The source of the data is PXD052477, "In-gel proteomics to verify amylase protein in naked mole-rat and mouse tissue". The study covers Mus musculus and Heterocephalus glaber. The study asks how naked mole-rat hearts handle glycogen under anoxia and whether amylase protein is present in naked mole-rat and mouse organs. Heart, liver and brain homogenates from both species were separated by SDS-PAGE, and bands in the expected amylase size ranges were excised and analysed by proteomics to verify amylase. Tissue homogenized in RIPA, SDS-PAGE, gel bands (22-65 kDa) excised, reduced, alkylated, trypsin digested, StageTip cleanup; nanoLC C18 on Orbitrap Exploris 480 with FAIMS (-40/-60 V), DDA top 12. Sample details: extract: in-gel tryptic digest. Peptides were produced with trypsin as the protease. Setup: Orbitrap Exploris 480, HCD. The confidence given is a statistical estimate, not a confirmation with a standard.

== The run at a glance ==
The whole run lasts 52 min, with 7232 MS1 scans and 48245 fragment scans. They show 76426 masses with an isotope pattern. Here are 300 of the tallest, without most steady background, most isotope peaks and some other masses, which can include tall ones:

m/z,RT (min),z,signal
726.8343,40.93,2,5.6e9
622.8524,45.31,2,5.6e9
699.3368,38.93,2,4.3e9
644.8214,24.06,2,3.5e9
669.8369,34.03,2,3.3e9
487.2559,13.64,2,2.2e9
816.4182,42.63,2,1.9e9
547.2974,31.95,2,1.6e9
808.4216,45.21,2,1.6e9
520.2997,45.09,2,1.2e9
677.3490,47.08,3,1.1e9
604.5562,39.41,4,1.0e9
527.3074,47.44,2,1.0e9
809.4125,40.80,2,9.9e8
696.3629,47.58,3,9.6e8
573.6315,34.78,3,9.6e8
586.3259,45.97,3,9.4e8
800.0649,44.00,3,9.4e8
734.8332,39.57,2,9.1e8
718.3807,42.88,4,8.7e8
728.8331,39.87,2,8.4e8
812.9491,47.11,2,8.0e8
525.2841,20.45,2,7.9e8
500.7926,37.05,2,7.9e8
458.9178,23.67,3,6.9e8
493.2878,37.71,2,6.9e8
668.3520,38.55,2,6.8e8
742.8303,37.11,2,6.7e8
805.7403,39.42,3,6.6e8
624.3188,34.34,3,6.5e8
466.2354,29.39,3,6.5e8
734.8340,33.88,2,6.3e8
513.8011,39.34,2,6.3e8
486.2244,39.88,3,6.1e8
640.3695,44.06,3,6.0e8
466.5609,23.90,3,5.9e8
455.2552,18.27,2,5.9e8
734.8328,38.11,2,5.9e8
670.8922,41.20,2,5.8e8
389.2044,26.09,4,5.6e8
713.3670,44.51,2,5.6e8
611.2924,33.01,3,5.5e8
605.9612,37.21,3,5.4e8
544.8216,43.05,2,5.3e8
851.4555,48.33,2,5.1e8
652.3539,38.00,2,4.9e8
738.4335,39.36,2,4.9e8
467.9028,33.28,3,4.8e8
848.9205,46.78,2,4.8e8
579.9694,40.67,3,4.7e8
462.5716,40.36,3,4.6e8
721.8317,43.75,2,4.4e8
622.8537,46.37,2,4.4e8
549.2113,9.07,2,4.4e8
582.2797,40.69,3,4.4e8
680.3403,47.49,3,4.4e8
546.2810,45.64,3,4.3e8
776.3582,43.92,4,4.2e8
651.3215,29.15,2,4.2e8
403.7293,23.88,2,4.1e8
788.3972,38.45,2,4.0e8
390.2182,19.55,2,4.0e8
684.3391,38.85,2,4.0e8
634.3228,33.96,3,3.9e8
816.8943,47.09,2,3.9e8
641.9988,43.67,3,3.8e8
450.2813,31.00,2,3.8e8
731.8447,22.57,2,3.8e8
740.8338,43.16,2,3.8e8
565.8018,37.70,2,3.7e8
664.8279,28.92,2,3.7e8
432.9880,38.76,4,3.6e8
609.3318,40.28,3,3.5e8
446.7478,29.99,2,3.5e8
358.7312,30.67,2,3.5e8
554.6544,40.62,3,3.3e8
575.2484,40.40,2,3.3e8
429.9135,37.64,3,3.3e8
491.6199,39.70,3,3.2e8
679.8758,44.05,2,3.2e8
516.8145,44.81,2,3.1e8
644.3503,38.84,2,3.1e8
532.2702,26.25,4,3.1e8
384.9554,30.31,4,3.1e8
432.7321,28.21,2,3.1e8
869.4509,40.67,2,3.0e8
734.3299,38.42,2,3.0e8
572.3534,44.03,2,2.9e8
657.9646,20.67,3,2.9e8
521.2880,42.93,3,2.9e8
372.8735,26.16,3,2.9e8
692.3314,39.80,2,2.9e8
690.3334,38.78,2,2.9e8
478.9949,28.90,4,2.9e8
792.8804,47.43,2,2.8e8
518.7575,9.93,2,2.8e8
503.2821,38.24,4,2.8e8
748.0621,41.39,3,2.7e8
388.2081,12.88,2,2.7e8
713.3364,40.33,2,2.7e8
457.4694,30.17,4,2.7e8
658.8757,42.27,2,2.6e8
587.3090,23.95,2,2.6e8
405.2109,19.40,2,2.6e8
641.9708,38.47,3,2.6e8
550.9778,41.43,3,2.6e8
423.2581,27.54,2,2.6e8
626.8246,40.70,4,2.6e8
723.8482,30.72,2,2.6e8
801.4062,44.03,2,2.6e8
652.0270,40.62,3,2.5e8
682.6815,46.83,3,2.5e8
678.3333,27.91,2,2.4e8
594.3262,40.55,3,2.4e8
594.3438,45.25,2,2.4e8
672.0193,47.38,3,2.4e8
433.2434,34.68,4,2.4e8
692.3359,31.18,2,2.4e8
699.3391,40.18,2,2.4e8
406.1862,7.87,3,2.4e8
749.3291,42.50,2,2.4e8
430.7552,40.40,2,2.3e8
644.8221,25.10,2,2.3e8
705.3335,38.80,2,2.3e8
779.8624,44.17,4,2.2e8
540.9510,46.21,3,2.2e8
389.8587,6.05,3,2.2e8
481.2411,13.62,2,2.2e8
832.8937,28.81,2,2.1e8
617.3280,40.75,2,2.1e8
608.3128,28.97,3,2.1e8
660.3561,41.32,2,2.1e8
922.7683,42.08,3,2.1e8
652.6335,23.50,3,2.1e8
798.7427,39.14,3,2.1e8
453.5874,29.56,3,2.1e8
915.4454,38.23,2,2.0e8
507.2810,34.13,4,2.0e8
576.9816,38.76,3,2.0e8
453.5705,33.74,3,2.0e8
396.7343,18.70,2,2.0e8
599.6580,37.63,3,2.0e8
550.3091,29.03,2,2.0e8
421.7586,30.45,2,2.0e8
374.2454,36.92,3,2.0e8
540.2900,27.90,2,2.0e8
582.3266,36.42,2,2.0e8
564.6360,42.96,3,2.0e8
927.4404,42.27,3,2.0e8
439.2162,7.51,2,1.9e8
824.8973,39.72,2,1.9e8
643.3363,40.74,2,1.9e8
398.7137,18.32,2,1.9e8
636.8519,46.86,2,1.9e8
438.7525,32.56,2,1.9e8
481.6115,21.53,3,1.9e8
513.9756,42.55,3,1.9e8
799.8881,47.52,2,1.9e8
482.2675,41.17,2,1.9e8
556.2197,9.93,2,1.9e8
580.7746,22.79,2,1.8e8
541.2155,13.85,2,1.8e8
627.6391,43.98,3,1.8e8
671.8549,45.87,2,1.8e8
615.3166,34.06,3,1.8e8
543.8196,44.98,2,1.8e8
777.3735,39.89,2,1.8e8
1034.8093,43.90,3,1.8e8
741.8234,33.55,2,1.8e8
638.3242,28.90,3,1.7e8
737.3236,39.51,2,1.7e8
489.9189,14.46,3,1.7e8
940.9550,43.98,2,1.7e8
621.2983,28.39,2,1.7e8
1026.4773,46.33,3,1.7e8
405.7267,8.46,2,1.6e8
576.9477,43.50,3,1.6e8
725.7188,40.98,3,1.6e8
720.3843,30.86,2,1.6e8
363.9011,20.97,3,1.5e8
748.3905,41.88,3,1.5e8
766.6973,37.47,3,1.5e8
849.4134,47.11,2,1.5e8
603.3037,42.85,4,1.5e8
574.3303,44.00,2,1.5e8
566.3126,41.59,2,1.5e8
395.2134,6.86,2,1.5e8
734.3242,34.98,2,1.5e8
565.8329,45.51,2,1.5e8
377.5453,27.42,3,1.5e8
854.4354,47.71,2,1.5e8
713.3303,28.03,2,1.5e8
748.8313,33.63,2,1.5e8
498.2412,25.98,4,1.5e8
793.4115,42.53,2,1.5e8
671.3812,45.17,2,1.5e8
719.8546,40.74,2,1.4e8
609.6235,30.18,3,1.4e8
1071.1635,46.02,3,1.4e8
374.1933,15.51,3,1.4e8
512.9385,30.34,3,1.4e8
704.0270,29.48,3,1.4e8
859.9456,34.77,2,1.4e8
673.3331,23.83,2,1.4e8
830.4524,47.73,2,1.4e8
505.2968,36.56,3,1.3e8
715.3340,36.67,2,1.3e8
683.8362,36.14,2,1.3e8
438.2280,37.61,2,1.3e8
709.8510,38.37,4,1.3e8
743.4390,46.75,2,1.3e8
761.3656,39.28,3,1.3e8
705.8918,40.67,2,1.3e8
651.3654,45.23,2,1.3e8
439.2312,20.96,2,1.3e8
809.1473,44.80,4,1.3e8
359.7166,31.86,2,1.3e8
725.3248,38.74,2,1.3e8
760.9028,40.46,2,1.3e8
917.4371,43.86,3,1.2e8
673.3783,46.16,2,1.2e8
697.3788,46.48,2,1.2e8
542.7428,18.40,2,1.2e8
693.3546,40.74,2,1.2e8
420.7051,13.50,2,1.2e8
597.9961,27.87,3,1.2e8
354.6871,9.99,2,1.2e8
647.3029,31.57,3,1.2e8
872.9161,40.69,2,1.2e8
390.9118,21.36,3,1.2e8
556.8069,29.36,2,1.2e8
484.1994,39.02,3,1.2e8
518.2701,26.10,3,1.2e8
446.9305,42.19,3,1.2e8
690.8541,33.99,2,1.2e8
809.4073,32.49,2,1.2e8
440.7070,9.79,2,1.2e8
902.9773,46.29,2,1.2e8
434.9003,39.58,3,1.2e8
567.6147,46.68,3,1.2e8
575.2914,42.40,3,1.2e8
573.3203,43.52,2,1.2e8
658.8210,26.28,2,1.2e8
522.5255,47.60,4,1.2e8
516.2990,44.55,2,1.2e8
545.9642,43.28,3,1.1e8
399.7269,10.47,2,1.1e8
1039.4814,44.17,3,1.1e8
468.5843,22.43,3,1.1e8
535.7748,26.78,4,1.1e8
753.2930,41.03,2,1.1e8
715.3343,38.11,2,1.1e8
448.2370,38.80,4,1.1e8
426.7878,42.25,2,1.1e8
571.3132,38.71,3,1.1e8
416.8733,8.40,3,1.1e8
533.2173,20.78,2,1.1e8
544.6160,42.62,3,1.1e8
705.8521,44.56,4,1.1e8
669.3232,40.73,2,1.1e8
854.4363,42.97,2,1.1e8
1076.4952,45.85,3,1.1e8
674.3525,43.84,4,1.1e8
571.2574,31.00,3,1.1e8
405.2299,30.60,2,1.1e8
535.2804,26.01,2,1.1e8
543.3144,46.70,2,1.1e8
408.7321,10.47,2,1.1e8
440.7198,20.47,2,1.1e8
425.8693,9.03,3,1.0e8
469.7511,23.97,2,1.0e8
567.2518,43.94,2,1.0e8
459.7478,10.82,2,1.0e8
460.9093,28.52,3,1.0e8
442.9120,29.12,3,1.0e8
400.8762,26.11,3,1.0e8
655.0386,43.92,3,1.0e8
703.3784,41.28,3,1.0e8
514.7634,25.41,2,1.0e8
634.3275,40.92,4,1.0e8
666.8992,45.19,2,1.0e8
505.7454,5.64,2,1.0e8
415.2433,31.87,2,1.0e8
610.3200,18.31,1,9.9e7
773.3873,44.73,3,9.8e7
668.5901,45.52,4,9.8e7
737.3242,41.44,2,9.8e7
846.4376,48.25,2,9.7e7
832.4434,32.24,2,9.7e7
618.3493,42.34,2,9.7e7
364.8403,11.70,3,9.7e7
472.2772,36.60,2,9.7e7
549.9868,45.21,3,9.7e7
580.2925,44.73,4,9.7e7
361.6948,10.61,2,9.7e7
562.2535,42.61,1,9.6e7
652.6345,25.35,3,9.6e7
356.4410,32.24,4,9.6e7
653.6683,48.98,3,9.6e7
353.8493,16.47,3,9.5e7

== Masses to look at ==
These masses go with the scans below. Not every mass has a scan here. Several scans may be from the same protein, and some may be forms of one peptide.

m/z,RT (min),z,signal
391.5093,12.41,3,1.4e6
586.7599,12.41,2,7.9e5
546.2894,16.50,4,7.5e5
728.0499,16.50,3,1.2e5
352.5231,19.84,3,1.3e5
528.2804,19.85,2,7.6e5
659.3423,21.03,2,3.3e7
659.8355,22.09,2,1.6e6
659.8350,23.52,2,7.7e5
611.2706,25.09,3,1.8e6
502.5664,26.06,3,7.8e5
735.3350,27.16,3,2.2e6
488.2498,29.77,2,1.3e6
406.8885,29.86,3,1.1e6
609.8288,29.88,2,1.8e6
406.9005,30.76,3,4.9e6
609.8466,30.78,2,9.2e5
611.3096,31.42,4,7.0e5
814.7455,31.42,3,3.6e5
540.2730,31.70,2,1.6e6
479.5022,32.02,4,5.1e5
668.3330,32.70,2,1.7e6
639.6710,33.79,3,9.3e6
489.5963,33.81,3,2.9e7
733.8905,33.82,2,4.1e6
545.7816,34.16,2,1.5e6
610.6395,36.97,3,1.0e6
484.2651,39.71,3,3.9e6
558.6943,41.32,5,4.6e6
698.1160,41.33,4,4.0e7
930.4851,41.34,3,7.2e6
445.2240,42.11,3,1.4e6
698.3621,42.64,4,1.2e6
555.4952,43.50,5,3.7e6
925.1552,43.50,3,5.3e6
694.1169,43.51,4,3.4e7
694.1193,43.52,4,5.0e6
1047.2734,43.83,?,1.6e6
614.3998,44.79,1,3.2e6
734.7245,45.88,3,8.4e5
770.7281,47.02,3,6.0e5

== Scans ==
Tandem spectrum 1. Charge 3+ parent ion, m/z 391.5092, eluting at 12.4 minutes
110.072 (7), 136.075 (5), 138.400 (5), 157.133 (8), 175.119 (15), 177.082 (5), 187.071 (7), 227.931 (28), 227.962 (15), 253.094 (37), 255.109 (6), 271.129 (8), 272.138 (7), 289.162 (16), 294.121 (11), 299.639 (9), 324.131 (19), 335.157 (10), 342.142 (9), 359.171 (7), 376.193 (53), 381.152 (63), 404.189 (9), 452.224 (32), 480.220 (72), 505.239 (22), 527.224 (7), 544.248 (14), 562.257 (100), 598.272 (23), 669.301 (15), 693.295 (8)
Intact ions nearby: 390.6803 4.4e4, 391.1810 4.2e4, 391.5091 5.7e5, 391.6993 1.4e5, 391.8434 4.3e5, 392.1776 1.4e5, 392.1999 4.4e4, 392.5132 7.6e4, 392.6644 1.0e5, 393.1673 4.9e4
Assignment: DHAGVMGESNR
Confidence: very strong
Peak labels: y1 = 175.12, y2 = 289.16, y3 = 376.19, y4 = 505.24, y5 = 562.26, y6 = 693.30, b2 = 253.09, b3 = 324.13, b4 = 381.15, b5 = 480.22, y2-17 = 272.14, y3-17 = 359.17, y5-18 = 544.25, a5 = 452.22, int GE = 187.07, imm H = 110.07

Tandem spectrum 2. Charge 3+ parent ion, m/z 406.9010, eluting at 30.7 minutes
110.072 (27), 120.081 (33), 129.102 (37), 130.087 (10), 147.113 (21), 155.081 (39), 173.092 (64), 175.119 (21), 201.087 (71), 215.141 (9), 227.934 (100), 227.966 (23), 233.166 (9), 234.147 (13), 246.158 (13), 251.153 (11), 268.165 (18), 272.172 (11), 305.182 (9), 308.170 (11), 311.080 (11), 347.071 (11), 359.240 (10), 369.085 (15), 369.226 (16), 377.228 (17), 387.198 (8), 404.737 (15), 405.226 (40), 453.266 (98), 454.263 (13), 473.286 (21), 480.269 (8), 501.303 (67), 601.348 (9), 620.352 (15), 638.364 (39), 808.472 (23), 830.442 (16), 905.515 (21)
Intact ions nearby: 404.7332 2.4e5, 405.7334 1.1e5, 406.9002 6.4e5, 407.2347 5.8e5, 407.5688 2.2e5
Assignment: AELPGIHPVASK
Confidence: very strong
Peak labels: y1 = 147.11, y2 = 234.15, y3 = 305.18, y5 = 501.30, y5^2 = 251.15, y6 = 638.36, y8 = 808.47, y8^2 = 404.74, y9 = 905.52, y9^2 = 453.27, b2 = 201.09, y1-18 = 129.10, y1-17 = 130.09, y6-18 = 620.35, a2 = 173.09, int PG = 155.08, int LPG = 268.17, int GIH = 308.17, int PGIH = 405.23, int PGIHPV = 601.35, imm H = 110.07

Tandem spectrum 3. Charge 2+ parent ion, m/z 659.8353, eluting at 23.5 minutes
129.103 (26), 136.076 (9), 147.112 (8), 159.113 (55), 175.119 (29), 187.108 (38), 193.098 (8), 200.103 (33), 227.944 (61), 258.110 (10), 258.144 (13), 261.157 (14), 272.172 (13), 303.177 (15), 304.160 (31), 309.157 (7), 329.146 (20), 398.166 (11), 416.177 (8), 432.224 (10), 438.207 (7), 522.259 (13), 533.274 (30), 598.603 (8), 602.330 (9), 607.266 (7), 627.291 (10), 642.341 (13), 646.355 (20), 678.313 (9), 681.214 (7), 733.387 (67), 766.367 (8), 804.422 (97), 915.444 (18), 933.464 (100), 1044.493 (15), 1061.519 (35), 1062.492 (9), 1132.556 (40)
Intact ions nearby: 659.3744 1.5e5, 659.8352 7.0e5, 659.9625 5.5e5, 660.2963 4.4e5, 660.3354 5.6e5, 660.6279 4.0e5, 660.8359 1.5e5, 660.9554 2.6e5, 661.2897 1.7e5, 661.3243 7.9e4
Assignment: SVAQQ(deam)ASLTEQR
Confidence: very strong
Peak labels: y1 = 175.12, y2 = 303.18, y3 = 432.22, y4 = 533.27, y5 = 646.36, y6 = 733.39, y7 = 804.42, y8 = 933.46, y9 = 1061.52, y10 = 1132.56, b2 = 187.11, b3 = 258.14, y8-18 = 915.44, y9-17 = 1044.49, y9-18^2 = 522.26, a2 = 159.11, int AQ = 200.10, int QQ(deam) = 258.11, int AQQ(deam) = 329.15, int QQ(deam)AS = 416.18

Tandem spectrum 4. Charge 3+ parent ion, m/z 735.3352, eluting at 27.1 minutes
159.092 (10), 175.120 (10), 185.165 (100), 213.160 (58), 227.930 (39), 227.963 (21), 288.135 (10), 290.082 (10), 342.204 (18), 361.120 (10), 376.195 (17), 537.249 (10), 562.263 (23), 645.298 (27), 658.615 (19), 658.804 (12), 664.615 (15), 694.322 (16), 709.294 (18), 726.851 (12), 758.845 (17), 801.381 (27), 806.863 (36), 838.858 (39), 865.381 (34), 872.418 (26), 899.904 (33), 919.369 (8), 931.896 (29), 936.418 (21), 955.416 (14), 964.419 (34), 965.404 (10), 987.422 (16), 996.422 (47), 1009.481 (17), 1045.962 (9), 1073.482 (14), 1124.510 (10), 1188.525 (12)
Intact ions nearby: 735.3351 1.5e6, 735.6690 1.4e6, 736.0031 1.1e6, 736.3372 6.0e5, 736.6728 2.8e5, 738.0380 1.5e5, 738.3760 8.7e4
Against scan 1, this peptide measures about 1031.48 Da heavier. The peaks in common include that scan's y1, y3 and y5.
Assignment: LVEWC(cam)EAKDHAGVM(ox)GESNR
Confidence: very strong
Peak labels: y1 = 175.12, y3 = 376.20, y5 = 562.26, y6 = 709.29, y8 = 865.38, y9 = 936.42, y10 = 1073.48, y10^2 = 537.25, y11 = 1188.53, y12^2 = 658.80, y13^2 = 694.32, y14^2 = 758.85, y15^2 = 838.86, y16^2 = 931.90, y17^2 = 996.42, y17^3 = 664.62, y18^2 = 1045.96, b2 = 213.16, b3 = 342.20, y6-64 = 645.30, y8-64 = 801.38, y9-64 = 872.42, y10-64 = 1009.48, y11-64 = 1124.51, y14-64^2 = 726.85, y15-64^2 = 806.86, y16-64^2 = 899.90, y17-64^2 = 964.42, y17-18^2 = 987.42, a2 = 185.17, int C(cam)E = 290.08, int C(cam)EA = 361.12, imm W = 159.09

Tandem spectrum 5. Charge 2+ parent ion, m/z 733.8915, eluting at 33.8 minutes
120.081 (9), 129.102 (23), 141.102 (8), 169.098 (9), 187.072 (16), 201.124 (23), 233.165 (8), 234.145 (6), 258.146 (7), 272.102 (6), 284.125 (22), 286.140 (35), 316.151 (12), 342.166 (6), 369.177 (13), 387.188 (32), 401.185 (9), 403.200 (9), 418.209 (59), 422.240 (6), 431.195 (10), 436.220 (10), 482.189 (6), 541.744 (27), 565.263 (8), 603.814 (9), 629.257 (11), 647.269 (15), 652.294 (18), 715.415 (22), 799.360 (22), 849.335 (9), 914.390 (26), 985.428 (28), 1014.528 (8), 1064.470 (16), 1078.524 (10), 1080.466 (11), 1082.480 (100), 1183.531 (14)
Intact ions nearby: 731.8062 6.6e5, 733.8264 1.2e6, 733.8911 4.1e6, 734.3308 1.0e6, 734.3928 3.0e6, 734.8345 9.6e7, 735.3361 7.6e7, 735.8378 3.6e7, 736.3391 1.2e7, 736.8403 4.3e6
Assignment: FLKSEM(ox)PPVQFK
Confidence: strong
Peak labels: y3 = 422.24, y6 = 715.42, y9 = 1078.52, y10^2 = 603.81, y1-18 = 129.10, y9-64 = 1014.53, a2 = 233.17, imm F = 120.08

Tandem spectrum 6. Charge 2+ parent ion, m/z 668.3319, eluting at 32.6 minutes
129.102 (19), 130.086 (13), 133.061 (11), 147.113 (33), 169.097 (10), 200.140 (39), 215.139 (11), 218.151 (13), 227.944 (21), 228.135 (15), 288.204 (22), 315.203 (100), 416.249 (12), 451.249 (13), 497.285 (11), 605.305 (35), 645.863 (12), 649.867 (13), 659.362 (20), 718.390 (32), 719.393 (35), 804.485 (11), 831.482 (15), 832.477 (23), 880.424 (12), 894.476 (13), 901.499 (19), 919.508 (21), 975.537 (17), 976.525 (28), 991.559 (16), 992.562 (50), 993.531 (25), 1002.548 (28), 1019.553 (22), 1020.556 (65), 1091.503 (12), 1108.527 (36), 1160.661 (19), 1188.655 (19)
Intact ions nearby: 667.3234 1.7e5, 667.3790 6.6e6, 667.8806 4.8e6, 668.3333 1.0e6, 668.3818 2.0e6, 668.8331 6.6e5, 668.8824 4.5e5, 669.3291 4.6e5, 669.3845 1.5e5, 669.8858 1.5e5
Assignment: unknown

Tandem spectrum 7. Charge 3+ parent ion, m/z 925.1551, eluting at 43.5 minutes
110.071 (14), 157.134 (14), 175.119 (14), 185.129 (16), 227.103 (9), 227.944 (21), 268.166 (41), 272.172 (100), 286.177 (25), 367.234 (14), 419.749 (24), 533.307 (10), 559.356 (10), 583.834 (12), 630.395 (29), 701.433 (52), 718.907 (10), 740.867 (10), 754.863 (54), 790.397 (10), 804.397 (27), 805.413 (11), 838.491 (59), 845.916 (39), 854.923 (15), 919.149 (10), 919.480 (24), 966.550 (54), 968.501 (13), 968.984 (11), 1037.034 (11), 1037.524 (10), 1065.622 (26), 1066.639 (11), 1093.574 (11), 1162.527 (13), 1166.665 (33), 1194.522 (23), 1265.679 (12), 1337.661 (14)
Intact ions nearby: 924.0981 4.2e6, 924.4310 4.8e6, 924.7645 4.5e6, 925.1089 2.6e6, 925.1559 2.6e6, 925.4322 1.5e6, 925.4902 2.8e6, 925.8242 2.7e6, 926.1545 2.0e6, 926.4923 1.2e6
Assignment: LMDLLDRHVEDGNVTVQHAALSALR
Confidence: very strong
Peak labels: y1 = 175.12, y5 = 559.36, y6 = 630.40, y7 = 701.43, y8 = 838.49, y8^2 = 419.75, y9 = 966.55, y10 = 1065.62, y10^2 = 533.31, y11 = 1166.67, y11^2 = 583.83, y14^2 = 718.91, b9 = 1093.57, b11 = 1337.66, b13^2 = 754.86, b14^2 = 804.40, b15^2 = 854.92, b15-18^2 = 845.92, parent-18^3 = 919.15, parent-17^3 = 919.48, int AL-28 = 157.13, int AL = 185.13, imm H = 110.07

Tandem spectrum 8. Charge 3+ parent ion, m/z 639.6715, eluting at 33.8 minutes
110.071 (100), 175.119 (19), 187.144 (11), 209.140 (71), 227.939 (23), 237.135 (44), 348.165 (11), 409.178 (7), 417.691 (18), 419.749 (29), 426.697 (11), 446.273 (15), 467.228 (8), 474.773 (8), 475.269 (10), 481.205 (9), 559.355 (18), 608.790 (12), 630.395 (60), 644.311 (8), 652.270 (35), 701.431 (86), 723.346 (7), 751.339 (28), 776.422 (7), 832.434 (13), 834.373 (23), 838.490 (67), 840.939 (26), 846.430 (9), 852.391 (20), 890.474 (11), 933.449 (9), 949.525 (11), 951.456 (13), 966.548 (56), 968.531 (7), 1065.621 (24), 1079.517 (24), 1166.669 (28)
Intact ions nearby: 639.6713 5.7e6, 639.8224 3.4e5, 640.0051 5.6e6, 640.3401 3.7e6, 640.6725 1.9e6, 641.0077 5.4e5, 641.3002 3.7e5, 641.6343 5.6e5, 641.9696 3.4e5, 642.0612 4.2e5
Compared with scan 7, the neutral mass is about 856.45 Da lighter. Shared peaks include scan 7's y5, y6, y7, y8, y8^2, y9, y10 and y11. Shifted by that mass, divided by the ion's charge: that scan's b11 to 481.21 (b4 here), b15^2 to 426.70 (b8^2 here).
Assignment: HVEDGNVTVQHAALSALR
Confidence: very strong
Peak labels: y1 = 175.12, y4 = 446.27, y5 = 559.36, y6 = 630.40, y7 = 701.43, y8 = 838.49, y8^2 = 419.75, y9 = 966.55, y10 = 1065.62, y11 = 1166.67, y15^2 = 776.42, y16^2 = 840.94, y17^2 = 890.47, b2 = 237.14, b4 = 481.21, b6 = 652.27, b7 = 751.34, b8 = 852.39, b8^2 = 426.70, b9 = 951.46, b10 = 1079.52, b11^2 = 608.79, b12^2 = 644.31, y9-17 = 949.53, y9-18^2 = 474.77, y9-17^2 = 475.27, y16-17^2 = 832.43, b3-18 = 348.17, b8-18 = 834.37, b8-18^2 = 417.69, b9-18 = 933.45, b9-18^2 = 467.23, a2 = 209.14, a7 = 723.35, imm H = 110.07

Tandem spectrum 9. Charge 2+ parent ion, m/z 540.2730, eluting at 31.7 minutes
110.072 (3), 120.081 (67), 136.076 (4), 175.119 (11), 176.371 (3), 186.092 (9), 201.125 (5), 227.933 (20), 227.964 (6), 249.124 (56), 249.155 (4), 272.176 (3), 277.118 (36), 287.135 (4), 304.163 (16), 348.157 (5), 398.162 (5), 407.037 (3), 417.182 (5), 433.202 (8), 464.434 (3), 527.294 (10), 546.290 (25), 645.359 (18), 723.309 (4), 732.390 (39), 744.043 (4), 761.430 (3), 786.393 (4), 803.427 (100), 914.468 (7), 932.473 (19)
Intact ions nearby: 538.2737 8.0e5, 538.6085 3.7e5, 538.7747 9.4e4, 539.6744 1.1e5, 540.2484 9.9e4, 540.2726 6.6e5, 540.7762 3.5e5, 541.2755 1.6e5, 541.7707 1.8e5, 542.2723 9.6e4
Assignment: FEASVIEER
Confidence: very strong
Peak labels: y1 = 175.12, y2 = 304.16, y3 = 433.20, y4 = 546.29, y5 = 645.36, y6 = 732.39, y7 = 803.43, y8 = 932.47, b2 = 277.12, b3 = 348.16, y2-17 = 287.14, y8-18 = 914.47, b4-18 = 417.18, a2 = 249.12, imm F = 120.08

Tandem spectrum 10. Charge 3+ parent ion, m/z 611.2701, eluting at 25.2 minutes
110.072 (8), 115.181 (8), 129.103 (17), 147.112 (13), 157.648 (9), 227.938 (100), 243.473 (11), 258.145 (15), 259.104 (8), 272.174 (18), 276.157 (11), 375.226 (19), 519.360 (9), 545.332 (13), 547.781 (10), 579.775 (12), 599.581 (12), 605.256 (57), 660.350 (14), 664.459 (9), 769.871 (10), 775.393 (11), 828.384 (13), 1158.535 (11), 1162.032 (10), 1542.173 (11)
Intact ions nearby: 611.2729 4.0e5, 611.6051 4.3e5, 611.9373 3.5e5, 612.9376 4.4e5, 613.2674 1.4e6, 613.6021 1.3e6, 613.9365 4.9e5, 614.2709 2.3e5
Assignment: NDGNC(cam)IHM(ox)VDN(deam)GIVEK
Confidence: strong
Peak labels: y1 = 147.11, y2 = 276.16, y3 = 375.23, y5 = 545.33, y6 = 660.35, y7 = 775.39, y10 = 1158.54, y10^2 = 579.78, y1-18 = 129.10, y2-18 = 258.15, y10-64^2 = 547.78, a3 = 259.10, parent-18^3 = 605.26, imm H = 110.07

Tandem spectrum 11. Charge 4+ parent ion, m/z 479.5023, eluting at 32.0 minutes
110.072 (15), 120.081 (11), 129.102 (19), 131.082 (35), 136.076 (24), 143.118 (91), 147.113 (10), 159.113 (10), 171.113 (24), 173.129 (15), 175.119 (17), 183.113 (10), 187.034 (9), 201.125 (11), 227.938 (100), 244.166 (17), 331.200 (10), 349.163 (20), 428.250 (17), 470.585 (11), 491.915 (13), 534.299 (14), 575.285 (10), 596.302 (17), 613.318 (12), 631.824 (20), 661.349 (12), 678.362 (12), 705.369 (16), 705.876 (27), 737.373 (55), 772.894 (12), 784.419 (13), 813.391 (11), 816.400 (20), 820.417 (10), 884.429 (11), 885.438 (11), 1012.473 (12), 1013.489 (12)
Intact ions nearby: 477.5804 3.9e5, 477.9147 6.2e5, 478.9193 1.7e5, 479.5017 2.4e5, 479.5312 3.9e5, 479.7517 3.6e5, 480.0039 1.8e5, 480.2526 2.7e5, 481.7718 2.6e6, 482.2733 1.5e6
Assignment: GILSAPNHLQAAEM(ox)YRK
Confidence: very strong
Peak labels: y1 = 147.11, y4 = 613.32, y6 = 813.39, y7 = 884.43, y8 = 1012.47, y10^2 = 631.82, y12^2 = 737.37, y12^3 = 491.92, y13^2 = 772.89, y14^2 = 816.40, b2 = 171.11, y1-18 = 129.10, y5-64 = 678.36, y12-64^2 = 705.37, a2 = 143.12, int LS-28 = 173.13, int LS-18 = 183.11, int LS = 201.13, int PNH = 349.16, imm H = 110.07, imm Y = 136.08, y12-64^2 13C = 705.88, y7 13C = 885.44

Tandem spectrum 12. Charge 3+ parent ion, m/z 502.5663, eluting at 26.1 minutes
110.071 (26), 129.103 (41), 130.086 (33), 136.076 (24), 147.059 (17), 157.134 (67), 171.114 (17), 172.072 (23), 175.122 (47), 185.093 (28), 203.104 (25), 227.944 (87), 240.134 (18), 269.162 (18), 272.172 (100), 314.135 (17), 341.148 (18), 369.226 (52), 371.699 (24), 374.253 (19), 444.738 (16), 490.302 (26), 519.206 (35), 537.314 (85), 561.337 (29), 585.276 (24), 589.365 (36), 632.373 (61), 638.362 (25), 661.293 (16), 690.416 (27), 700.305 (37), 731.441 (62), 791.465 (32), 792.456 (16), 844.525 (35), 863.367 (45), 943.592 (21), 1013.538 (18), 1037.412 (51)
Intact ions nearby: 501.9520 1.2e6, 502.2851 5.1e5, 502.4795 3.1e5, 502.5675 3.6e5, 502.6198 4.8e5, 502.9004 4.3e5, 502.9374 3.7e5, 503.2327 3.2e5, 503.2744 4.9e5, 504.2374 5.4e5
Assignment: ALGNIC(pam)YDSHEGR
Confidence: strong
Peak labels: y1 = 175.12, y5 = 585.28, y6 = 700.31, y7 = 863.37, y8 = 1037.41, y8^2 = 519.21, y11^2 = 661.29, a2 = 157.13, imm H = 110.07, imm Y = 136.08

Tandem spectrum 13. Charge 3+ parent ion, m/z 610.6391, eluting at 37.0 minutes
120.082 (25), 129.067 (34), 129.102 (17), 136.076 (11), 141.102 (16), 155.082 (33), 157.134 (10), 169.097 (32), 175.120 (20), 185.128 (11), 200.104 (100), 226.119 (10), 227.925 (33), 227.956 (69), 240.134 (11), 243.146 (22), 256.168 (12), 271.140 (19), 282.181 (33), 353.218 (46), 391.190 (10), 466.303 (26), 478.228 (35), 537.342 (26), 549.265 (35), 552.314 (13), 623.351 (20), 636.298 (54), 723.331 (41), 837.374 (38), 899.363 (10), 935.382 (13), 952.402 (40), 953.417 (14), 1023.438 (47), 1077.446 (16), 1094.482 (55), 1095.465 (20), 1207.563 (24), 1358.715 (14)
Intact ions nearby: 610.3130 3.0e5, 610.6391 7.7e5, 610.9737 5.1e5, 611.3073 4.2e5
Assignment: GAAAPALALAADNSSASSER
Confidence: very strong
Peak labels: y1 = 175.12, y4 = 478.23, y5 = 549.27, y6 = 636.30, y7 = 723.33, y8 = 837.37, y9 = 952.40, y10 = 1023.44, y11 = 1094.48, y12 = 1207.56, b2 = 129.07, b3 = 200.10, b4 = 271.14, b7 = 552.31, b8 = 623.35, y9-17 = 935.38, y11-17 = 1077.45, a4 = 243.15, int AP-28 = 141.10, int AL-28 = 157.13, int AP = 169.10, int AL = 185.13, int AAP = 240.13, int ALA = 256.17, int PAL = 282.18, int APAL = 353.22, int PALAL = 466.30, int PALALA = 537.34

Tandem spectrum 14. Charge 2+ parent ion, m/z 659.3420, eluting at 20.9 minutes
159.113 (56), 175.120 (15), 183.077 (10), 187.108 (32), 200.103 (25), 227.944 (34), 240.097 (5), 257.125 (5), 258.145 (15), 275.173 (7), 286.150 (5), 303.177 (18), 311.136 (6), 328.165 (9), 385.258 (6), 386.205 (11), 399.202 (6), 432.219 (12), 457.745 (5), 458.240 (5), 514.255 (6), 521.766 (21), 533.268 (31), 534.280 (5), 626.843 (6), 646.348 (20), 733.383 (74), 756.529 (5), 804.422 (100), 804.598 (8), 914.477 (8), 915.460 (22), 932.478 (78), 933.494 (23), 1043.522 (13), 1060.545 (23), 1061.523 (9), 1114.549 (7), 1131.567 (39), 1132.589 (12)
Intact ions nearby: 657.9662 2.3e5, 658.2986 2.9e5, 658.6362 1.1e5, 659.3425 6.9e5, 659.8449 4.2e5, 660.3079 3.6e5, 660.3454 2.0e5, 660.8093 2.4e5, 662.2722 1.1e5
Against scan 3, this peptide measures about 0.99 Da lighter. The peaks in common include scan 3's b3, y1, y2, y3, y4, y5, y6 and y7. Moved by the same mass: scan 3's y8 to 932.48, y9 to 1060.55, y10 to 1131.57.
Assignment: SVAQQASLTEQR
Confidence: very strong
Peak labels: y1 = 175.12, y2 = 303.18, y3 = 432.22, y4 = 533.27, y5 = 646.35, y6 = 733.38, y7 = 804.42, y8 = 932.48, y9 = 1060.55, y10 = 1131.57, b2 = 187.11, b3 = 258.15, b4 = 386.21, b5 = 514.26, y2-17 = 286.15, y8-18 = 914.48, y8-17 = 915.46, y8-18^2 = 457.75, y9-17 = 1043.52, y9-18^2 = 521.77, y10-17 = 1114.55, a2 = 159.11, int AQ = 200.10, int QQ = 257.13, int AQQA = 399.20

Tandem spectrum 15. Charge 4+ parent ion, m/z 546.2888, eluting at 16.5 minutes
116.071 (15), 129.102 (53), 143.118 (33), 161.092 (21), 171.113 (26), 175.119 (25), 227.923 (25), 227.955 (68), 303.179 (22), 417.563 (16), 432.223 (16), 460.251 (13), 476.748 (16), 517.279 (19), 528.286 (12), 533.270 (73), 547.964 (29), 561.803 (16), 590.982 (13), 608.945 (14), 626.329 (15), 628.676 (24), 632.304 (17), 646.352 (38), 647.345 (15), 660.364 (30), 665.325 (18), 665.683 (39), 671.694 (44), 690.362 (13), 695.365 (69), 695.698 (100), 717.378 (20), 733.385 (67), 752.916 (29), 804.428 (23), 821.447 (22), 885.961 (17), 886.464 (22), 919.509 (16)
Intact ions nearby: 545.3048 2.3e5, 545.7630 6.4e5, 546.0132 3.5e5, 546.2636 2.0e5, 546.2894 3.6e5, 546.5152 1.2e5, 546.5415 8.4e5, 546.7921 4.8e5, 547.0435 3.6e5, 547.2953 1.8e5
Compared with scan 14, this peptide measures about 864.46 Da heavier. Recurring here: that scan's y1, y2, y3, y4, y5, y6 and y7.
Assignment: LRSHENKSVAQQASLTEQR
Confidence: very strong
Peak labels: y1 = 175.12, y2 = 303.18, y3 = 432.22, y4 = 533.27, y5 = 646.35, y6 = 733.39, y7 = 804.43, y18^3 = 690.36, b8^2 = 476.75, b10^2 = 561.80, b11^3 = 417.56, b12^3 = 460.25, b9-18^2 = 517.28

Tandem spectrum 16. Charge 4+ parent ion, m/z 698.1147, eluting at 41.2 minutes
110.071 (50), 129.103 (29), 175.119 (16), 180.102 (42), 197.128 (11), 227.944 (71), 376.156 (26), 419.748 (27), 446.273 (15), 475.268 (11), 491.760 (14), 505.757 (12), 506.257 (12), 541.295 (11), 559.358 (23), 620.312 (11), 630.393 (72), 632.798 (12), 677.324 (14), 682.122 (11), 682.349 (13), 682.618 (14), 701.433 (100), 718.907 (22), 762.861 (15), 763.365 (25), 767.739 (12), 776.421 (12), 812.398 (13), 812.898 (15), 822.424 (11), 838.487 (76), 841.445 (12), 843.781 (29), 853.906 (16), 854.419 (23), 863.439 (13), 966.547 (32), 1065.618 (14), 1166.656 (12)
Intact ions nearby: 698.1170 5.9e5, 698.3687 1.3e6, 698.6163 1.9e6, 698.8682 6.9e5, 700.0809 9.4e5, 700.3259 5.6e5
Relative to scan 7, the neutral mass is about 15.99 Da heavier. Shared peaks include that scan's y6, y7, y8, y8^2, y9, y10, y11 and y14^2. Moved by the same mass, divided by the ion's charge: that scan's b13^2 to 762.86, b14^2 to 812.40.
Assignment: LM(ox)DLLDRHVEDGNVTVQHAALSALR
Confidence: very strong
Peak labels: y1 = 175.12, y4 = 446.27, y5 = 559.36, y6 = 630.39, y7 = 701.43, y8 = 838.49, y8^2 = 419.75, y9 = 966.55, y10 = 1065.62, y11 = 1166.66, y14^2 = 718.91, y15^2 = 776.42, y21^3 = 767.74, y23^3 = 843.78, b3 = 376.16, b8^2 = 505.76, b11^2 = 677.32, b13^2 = 762.86, b14^2 = 812.40, y9-17^2 = 475.27, b2-64 = 197.13, b15-18^2 = 853.91, b15-17^2 = 854.42, imm H = 110.07, b8^2 13C = 506.26, b13^2 13C = 763.37, b14^2 13C = 812.90

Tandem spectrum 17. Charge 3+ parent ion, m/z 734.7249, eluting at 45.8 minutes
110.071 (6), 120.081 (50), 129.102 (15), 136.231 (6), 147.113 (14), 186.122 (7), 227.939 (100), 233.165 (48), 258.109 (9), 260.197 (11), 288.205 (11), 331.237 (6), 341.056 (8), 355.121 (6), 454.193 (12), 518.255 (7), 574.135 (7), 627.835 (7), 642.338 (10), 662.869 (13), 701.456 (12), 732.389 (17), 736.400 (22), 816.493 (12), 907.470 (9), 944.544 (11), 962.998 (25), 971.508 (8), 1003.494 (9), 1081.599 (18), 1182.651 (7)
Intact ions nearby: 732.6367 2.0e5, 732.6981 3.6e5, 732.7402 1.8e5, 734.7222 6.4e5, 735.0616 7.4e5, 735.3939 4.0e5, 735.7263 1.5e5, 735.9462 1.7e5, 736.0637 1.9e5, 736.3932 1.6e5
Assignment: FIQENVFAATHQN(deam)GSLLAIK
Confidence: strong
Peak labels: y1 = 147.11, y2 = 260.20, y3 = 331.24, y7 = 701.46, y8 = 816.49, y9 = 944.54, y10 = 1081.60, y11 = 1182.65, y13^2 = 662.87, y14^2 = 736.40, y17^2 = 907.47, y18^2 = 971.51, b4 = 518.26, y1-18 = 129.10, b9-17 = 1003.49, a2 = 233.17, int QE = 258.11, imm H = 110.07, imm F = 120.08

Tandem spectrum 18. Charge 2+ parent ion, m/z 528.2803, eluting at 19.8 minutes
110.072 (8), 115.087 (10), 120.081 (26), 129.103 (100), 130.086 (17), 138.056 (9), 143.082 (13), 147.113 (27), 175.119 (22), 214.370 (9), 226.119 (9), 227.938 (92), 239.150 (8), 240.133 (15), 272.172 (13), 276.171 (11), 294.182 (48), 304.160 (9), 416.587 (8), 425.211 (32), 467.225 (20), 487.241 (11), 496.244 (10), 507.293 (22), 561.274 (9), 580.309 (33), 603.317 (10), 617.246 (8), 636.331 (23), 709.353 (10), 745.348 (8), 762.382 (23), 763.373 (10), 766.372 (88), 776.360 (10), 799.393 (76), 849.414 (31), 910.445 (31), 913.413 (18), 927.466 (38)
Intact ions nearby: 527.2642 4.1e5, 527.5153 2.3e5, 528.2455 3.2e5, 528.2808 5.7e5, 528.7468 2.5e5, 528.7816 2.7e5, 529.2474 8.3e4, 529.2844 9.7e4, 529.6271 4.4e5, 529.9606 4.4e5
Assignment: KQYEGGVFK
Confidence: very strong
Peak labels: y1 = 147.11, y2 = 294.18, y5 = 507.29, y6 = 636.33, y7 = 799.39, y8 = 927.47, b7 = 762.38, y1-18 = 129.10, y1-17 = 130.09, y2-18 = 276.17, y8-17 = 910.45, b2-18 = 239.15, b2-17 = 240.13, b7-17 = 745.35, imm F = 120.08
Apparently also in the isolation window: AAM(ox)GELYER, charge 2, m/z 528.25; its peaks: b2 = 143.08, y1 = 175.12, y2 = 304.16, y3 = 467.23, y4 = 580.31, y5 = 709.35, y6 = 766.37, y7 = 913.41

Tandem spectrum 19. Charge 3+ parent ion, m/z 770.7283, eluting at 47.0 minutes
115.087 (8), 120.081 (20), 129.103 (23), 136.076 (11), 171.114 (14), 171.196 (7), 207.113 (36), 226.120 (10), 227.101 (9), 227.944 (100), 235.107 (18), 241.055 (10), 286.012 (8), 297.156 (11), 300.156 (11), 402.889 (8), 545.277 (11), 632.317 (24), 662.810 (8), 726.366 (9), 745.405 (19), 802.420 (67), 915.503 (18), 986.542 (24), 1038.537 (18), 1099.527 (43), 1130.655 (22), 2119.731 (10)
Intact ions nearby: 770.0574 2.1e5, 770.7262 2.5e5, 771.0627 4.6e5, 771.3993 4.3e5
Assignment: SFATYRPFEPQALGLSPSWR
Confidence: strong
Peak labels: y4 = 545.28, y5 = 632.32, y6 = 745.41, y7 = 802.42, y8 = 915.50, y9 = 986.54, y18^2 = 1038.54, b2 = 235.11, b6 = 726.37, b9 = 1099.53, b11^2 = 662.81, a2 = 207.11, int LG = 171.11, int PQ = 226.12, int EP = 227.10, int PQA = 297.16, imm F = 120.08, imm Y = 136.08

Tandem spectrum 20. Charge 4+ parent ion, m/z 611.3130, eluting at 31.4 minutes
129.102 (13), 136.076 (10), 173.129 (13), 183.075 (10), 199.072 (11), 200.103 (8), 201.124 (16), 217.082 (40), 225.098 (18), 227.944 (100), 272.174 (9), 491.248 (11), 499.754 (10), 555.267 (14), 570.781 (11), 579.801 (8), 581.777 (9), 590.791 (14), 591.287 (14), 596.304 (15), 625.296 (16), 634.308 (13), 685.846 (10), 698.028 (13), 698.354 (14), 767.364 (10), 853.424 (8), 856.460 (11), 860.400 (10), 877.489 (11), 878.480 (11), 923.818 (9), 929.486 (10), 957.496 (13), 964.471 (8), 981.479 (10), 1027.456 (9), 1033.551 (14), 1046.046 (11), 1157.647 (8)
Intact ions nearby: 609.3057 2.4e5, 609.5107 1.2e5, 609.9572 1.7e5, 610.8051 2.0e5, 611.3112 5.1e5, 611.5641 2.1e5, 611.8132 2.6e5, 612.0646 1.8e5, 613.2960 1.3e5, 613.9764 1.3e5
Assignment: SHENKSVAQQASLTEQRLTVES
Confidence: strong
Peak labels: b2 = 225.10, b8 = 853.42, b9 = 981.48, b9^2 = 491.25, b10^2 = 555.27, b11^2 = 590.79, b12^2 = 634.31, y2-18 = 217.08, y10-17^2 = 579.80, b11-18^2 = 581.78, b12-18^2 = 625.30, b19-18^2 = 1046.05, b11^2 13C = 591.29

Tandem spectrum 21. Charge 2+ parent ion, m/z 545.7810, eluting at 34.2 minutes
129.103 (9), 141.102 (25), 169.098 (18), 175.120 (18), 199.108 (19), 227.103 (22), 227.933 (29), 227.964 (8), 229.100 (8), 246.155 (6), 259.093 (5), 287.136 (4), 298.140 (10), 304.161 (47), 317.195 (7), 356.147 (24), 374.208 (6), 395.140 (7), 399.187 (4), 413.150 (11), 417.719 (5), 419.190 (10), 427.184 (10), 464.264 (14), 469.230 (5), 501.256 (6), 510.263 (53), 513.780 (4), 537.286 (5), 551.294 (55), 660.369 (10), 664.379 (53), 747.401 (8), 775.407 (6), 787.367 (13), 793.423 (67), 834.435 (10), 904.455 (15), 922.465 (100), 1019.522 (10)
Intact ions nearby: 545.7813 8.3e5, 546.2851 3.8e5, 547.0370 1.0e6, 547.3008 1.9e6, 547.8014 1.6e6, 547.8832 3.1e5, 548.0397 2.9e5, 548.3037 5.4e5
Assignment: APEELSFAAR
Confidence: very strong
Peak labels: y1 = 175.12, y2 = 246.16, y3 = 317.20, y4 = 464.26, y5 = 551.29, y6 = 664.38, y7 = 793.42, y8 = 922.47, y9 = 1019.52, y9^2 = 510.26, b2 = 169.10, b3 = 298.14, b4 = 427.18, y7-18 = 775.41, y8-18 = 904.46, y9-18^2 = 501.26, a2 = 141.10, a4 = 399.19, int PE-28 = 199.11, int PE = 227.10, int EE = 259.09, int PEE = 356.15, int PEEL = 469.23

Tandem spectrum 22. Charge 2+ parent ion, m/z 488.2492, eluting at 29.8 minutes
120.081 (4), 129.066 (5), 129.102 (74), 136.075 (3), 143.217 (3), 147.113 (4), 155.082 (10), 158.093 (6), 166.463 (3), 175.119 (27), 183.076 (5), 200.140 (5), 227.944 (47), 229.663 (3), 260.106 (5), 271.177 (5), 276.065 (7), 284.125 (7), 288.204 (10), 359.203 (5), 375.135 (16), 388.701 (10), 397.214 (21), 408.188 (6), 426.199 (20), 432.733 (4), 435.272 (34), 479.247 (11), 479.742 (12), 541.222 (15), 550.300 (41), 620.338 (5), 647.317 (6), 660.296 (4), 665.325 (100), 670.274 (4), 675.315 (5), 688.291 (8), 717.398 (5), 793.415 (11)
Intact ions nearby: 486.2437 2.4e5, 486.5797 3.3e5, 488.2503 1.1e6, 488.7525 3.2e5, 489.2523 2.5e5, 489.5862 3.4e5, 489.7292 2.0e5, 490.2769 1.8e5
Assignment: (pyro)-QAKDDFLR
Confidence: very strong
Peak labels: y1 = 175.12, y2 = 288.20, y3 = 435.27, y4 = 550.30, y5 = 665.33, y6 = 793.42, y6^2 = 397.21, y7^2 = 432.73, b2 = 183.08, b4 = 426.20, b5 = 541.22, b6 = 688.29, y1-17 = 158.09, y2-17 = 271.18, y5-18 = 647.32, y6-17^2 = 388.70, b4-18 = 408.19, a2 = 155.08, a6 = 660.30, parent-18^2 = 479.25, int AK = 200.14, imm F = 120.08

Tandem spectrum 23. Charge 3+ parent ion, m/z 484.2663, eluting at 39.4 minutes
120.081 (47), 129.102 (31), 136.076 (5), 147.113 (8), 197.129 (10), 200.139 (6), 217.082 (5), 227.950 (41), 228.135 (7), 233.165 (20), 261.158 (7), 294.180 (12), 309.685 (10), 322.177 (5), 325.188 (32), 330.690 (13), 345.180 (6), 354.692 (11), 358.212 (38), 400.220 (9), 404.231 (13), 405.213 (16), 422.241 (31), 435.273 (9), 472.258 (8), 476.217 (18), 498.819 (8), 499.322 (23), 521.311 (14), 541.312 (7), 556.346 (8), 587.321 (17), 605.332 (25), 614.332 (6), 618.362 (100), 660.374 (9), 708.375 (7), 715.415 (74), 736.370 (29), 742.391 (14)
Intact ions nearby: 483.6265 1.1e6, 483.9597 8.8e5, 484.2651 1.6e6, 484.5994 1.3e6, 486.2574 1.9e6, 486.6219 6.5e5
Assignment: FLKSEMPPVQFK
Confidence: very strong
Peak labels: y1 = 147.11, y2 = 294.18, y3 = 422.24, y4 = 521.31, y5 = 618.36, y5^2 = 309.69, y6 = 715.42, y6^2 = 358.21, b2 = 261.16, b5 = 605.33, b6 = 736.37, y1-18 = 129.10, y3-18 = 404.23, y3-17 = 405.21, b5-18 = 587.32, a2 = 233.17, a6 = 708.38, int PV = 197.13, int VQ-28 = 200.14, int SE = 217.08, int VQ = 228.14, int PVQ = 325.19, int KSE = 345.18, int PVQF = 472.26, int KSEM = 476.22, imm F = 120.08

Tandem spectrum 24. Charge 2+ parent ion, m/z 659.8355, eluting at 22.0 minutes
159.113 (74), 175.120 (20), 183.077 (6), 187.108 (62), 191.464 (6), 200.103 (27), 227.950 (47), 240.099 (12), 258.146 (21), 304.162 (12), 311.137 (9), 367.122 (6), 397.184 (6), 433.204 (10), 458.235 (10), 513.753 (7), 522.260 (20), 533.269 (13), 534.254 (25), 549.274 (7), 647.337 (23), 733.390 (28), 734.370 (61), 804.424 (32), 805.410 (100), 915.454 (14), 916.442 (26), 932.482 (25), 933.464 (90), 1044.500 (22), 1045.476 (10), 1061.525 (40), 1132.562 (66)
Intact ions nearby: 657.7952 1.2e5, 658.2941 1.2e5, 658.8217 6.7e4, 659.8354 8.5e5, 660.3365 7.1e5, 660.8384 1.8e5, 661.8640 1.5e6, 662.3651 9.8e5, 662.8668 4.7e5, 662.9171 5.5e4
Same precursor as scan 3. A modification may sit on another residue here, which would move the fragments between the two sites. The peaks in common include scan 3's b2, b3, y1, y8, y9 and y10.
Assignment: SVAQQASLTEQ(deam)R
Confidence: very strong
Peak labels: y1 = 175.12, y2 = 304.16, y3 = 433.20, y4 = 534.25, y5 = 647.34, y6 = 734.37, y7 = 805.41, y8 = 933.46, y9 = 1061.53, y10 = 1132.56, b2 = 187.11, b3 = 258.15, y8-18 = 915.45, y8-17 = 916.44, y8-18^2 = 458.24, y9-17 = 1044.50, y9-18^2 = 522.26, a2 = 159.11, int AQ = 200.10

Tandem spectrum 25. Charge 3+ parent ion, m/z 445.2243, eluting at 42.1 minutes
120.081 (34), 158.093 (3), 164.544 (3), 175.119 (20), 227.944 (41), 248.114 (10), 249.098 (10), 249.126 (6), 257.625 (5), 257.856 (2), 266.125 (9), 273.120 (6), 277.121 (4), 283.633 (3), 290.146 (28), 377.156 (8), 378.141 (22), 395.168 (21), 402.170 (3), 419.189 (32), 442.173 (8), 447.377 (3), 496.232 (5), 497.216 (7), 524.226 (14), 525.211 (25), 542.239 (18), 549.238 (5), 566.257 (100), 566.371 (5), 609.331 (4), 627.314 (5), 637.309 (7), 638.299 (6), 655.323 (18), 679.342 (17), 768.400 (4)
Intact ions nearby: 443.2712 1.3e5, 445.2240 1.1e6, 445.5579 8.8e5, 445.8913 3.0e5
Assignment: QHEFLIFEDR
Confidence: very strong
Peak labels: y1 = 175.12, y2 = 290.15, y3 = 419.19, y4 = 566.26, y4^2 = 283.63, y5 = 679.34, b2 = 266.13, b3 = 395.17, b4 = 542.24, b5 = 655.32, b6 = 768.40, y1-17 = 158.09, y2-17 = 273.12, b2-18 = 248.11, b2-17 = 249.10, b3-18 = 377.16, b3-17 = 378.14, b4-18 = 524.23, b4-17 = 525.21, b5-18 = 637.31, b5-17 = 638.30, int EF-28 = 249.13, int EF = 277.12, imm F = 120.08

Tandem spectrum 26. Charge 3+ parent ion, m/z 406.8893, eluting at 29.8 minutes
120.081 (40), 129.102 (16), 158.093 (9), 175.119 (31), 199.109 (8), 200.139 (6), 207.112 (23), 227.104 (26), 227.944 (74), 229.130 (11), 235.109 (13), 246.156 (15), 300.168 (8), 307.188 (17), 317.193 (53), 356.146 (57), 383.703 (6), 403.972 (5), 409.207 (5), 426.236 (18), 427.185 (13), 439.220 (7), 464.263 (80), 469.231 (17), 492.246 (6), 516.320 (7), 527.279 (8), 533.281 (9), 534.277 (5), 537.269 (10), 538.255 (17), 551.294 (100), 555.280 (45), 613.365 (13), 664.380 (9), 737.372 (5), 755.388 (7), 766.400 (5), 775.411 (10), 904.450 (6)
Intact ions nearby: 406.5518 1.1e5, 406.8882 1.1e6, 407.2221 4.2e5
Against scan 21, the neutral mass is about 128.10 Da heavier. The peaks in common include that scan's y1, y2, y3, y4, y5 and y6. Moved by the same mass: scan 21's b3 to 426.24 (b4 here), b4 to 555.28 (b5 here).
Assignment: KAPEELSFAAR
Confidence: very strong
Peak labels: y1 = 175.12, y2 = 246.16, y3 = 317.19, y4 = 464.26, y5 = 551.29, y6 = 664.38, b2 = 200.14, b4 = 426.24, b5 = 555.28, b7 = 755.39, y1-17 = 158.09, y2-17 = 229.13, y3-17 = 300.17, y5-18 = 533.28, y7-18 = 775.41, y8-18 = 904.45, b4-17 = 409.21, b5-18 = 537.27, b5-17 = 538.26, a5 = 527.28, int PE-28 = 199.11, int SF-28 = 207.11, int PE = 227.10, int SF = 235.11, int PEE = 356.15, int APEE = 427.19, int PEEL = 469.23, imm F = 120.08

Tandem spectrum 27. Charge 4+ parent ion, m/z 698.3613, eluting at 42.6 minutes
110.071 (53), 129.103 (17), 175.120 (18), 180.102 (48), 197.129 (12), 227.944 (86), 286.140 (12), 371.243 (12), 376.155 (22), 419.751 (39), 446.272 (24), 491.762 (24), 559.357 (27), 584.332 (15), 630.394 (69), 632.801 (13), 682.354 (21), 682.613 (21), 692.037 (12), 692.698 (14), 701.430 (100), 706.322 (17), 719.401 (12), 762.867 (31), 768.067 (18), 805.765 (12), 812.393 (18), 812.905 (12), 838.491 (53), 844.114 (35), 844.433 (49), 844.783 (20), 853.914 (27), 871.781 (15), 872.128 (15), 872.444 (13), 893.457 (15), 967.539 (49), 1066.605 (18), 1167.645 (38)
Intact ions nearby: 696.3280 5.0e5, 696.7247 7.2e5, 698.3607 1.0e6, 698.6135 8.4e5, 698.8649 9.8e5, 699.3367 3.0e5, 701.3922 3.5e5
Relative to scan 16, this peptide measures about 0.99 Da heavier. Shared peaks include scan 16's b14^2, y1, y4, y5, y6, y7, y8 and y8^2. Moved by the same mass, divided by the ion's charge: that scan's y9 to 967.54, y10 to 1066.61, y11 to 1167.65, y14^2 to 719.40, y21^3 to 768.07.
Assignment: LM(ox)DLLDRHVEDGNVTVQ(deam)HAALSALR
Confidence: very strong
Peak labels: y1 = 175.12, y4 = 446.27, y5 = 559.36, y6 = 630.39, y7 = 701.43, y8 = 838.49, y8^2 = 419.75, y9 = 967.54, y10 = 1066.61, y11 = 1167.65, y11^2 = 584.33, y14^2 = 719.40, y19^3 = 692.04, y21^3 = 768.07, y22^3 = 805.77, y23^3 = 844.11, b3 = 376.16, b13^2 = 762.87, b14^2 = 812.39, b2-64 = 197.13, b15-18^2 = 853.91, imm H = 110.07

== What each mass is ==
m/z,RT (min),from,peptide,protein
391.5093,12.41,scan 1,DHAGVMGESNR,Rap1gds1
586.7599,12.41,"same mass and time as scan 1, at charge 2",DHAGVMGESNR,Rap1gds1
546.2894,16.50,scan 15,LRSHENKSVAQQASLTEQR,Rap1gds1
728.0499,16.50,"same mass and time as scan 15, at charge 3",LRSHENKSVAQQASLTEQR,Rap1gds1
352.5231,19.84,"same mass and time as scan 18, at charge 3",KQYEGGVFK,UMPS
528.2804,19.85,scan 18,KQYEGGVFK,UMPS
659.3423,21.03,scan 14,SVAQQASLTEQR,Rap1gds1
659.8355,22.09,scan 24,SVAQQASLTEQ(deam)R,Rap1gds1
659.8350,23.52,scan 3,SVAQQ(deam)ASLTEQR,Rap1gds1
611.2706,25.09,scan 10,NDGNC(cam)IHM(ox)VDN(deam)GIVEK,Rap1gds1
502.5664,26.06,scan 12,ALGNIC(pam)YDSHEGR,Rap1gds1
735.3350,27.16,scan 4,LVEWC(cam)EAKDHAGVM(ox)GESNR,Rap1gds1
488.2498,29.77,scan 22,(pyro)-QAKDDFLR,Snx15
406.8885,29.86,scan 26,KAPEELSFAAR,UMPS
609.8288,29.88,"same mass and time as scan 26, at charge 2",KAPEELSFAAR,UMPS
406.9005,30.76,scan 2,AELPGIHPVASK,UMPS
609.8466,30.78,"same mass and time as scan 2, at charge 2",AELPGIHPVASK,UMPS
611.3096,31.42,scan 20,SHENKSVAQQASLTEQRLTVES,Rap1gds1
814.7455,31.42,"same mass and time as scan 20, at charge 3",SHENKSVAQQASLTEQRLTVES,Rap1gds1
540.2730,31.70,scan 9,FEASVIEER,Snx15
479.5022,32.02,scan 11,GILSAPNHLQAAEM(ox)YRK,UMPS
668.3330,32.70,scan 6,no label,-
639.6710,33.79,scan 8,HVEDGNVTVQHAALSALR,Rap1gds1
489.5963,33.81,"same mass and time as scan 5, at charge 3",FLKSEM(ox)PPVQFK,Rap1gds1
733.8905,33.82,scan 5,FLKSEM(ox)PPVQFK,Rap1gds1
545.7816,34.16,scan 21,APEELSFAAR,UMPS
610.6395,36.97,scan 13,GAAAPALALAADNSSASSER,Sephs2
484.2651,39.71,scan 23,FLKSEMPPVQFK,Rap1gds1
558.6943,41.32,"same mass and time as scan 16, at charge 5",LM(ox)DLLDRHVEDGNVTVQHAALSALR,Rap1gds1
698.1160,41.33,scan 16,LM(ox)DLLDRHVEDGNVTVQHAALSALR,Rap1gds1
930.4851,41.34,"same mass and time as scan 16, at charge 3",LM(ox)DLLDRHVEDGNVTVQHAALSALR,Rap1gds1
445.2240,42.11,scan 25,QHEFLIFEDR,UMPS
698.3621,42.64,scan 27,LM(ox)DLLDRHVEDGNVTVQ(deam)HAALSALR,Rap1gds1
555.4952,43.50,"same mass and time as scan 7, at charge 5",LMDLLDRHVEDGNVTVQHAALSALR,Rap1gds1
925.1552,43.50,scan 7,LMDLLDRHVEDGNVTVQHAALSALR,Rap1gds1
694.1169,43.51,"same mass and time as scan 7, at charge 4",LMDLLDRHVEDGNVTVQHAALSALR,Rap1gds1
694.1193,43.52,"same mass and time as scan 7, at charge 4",LMDLLDRHVEDGNVTVQHAALSALR,Rap1gds1
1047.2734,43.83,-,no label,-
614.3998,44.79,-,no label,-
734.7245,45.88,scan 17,FIQENVFAATHQN(deam)GSLLAIK,UMPS
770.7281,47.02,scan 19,SFATYRPFEPQALGLSPSWR,Sephs2

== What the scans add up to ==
- Scans 1, 3, 4, 5, 7, 8, 10, 12, 14, 15, 16, 20, 23, 24 and 27: 10 peptides of Rap1 GTPase-GDP dissociation stimulator 1 (Rap1gds1, E9Q912, Mus musculus). These scans cover residues 112-124, 346-386, 410-421, 450-468 and 584-607 of its 607 residues.
- Scans 2, 11, 17, 18, 21, 25 and 26: 7 peptides of Uridine 5'-monophosphate synthase (UMPS, G5AQ72, Heterocephalus glaber). These scans cover residues 200-242, 304-313, 324-332 and 452-468 of its 480 residues.
- Scans 9 and 22: 2 peptides of Sorting nexin-15 (Snx15, Q91WE1, Mus musculus). These scans cover residues 4-11 and 88-96 of its 337 residues.
- Scans 13 and 19: 2 peptides of Selenide, water dikinase 2 (Sephs2, A0AAX6R2R0, Heterocephalus glaber). These scans cover residues 33-52 and 431-450 of its 452 residues.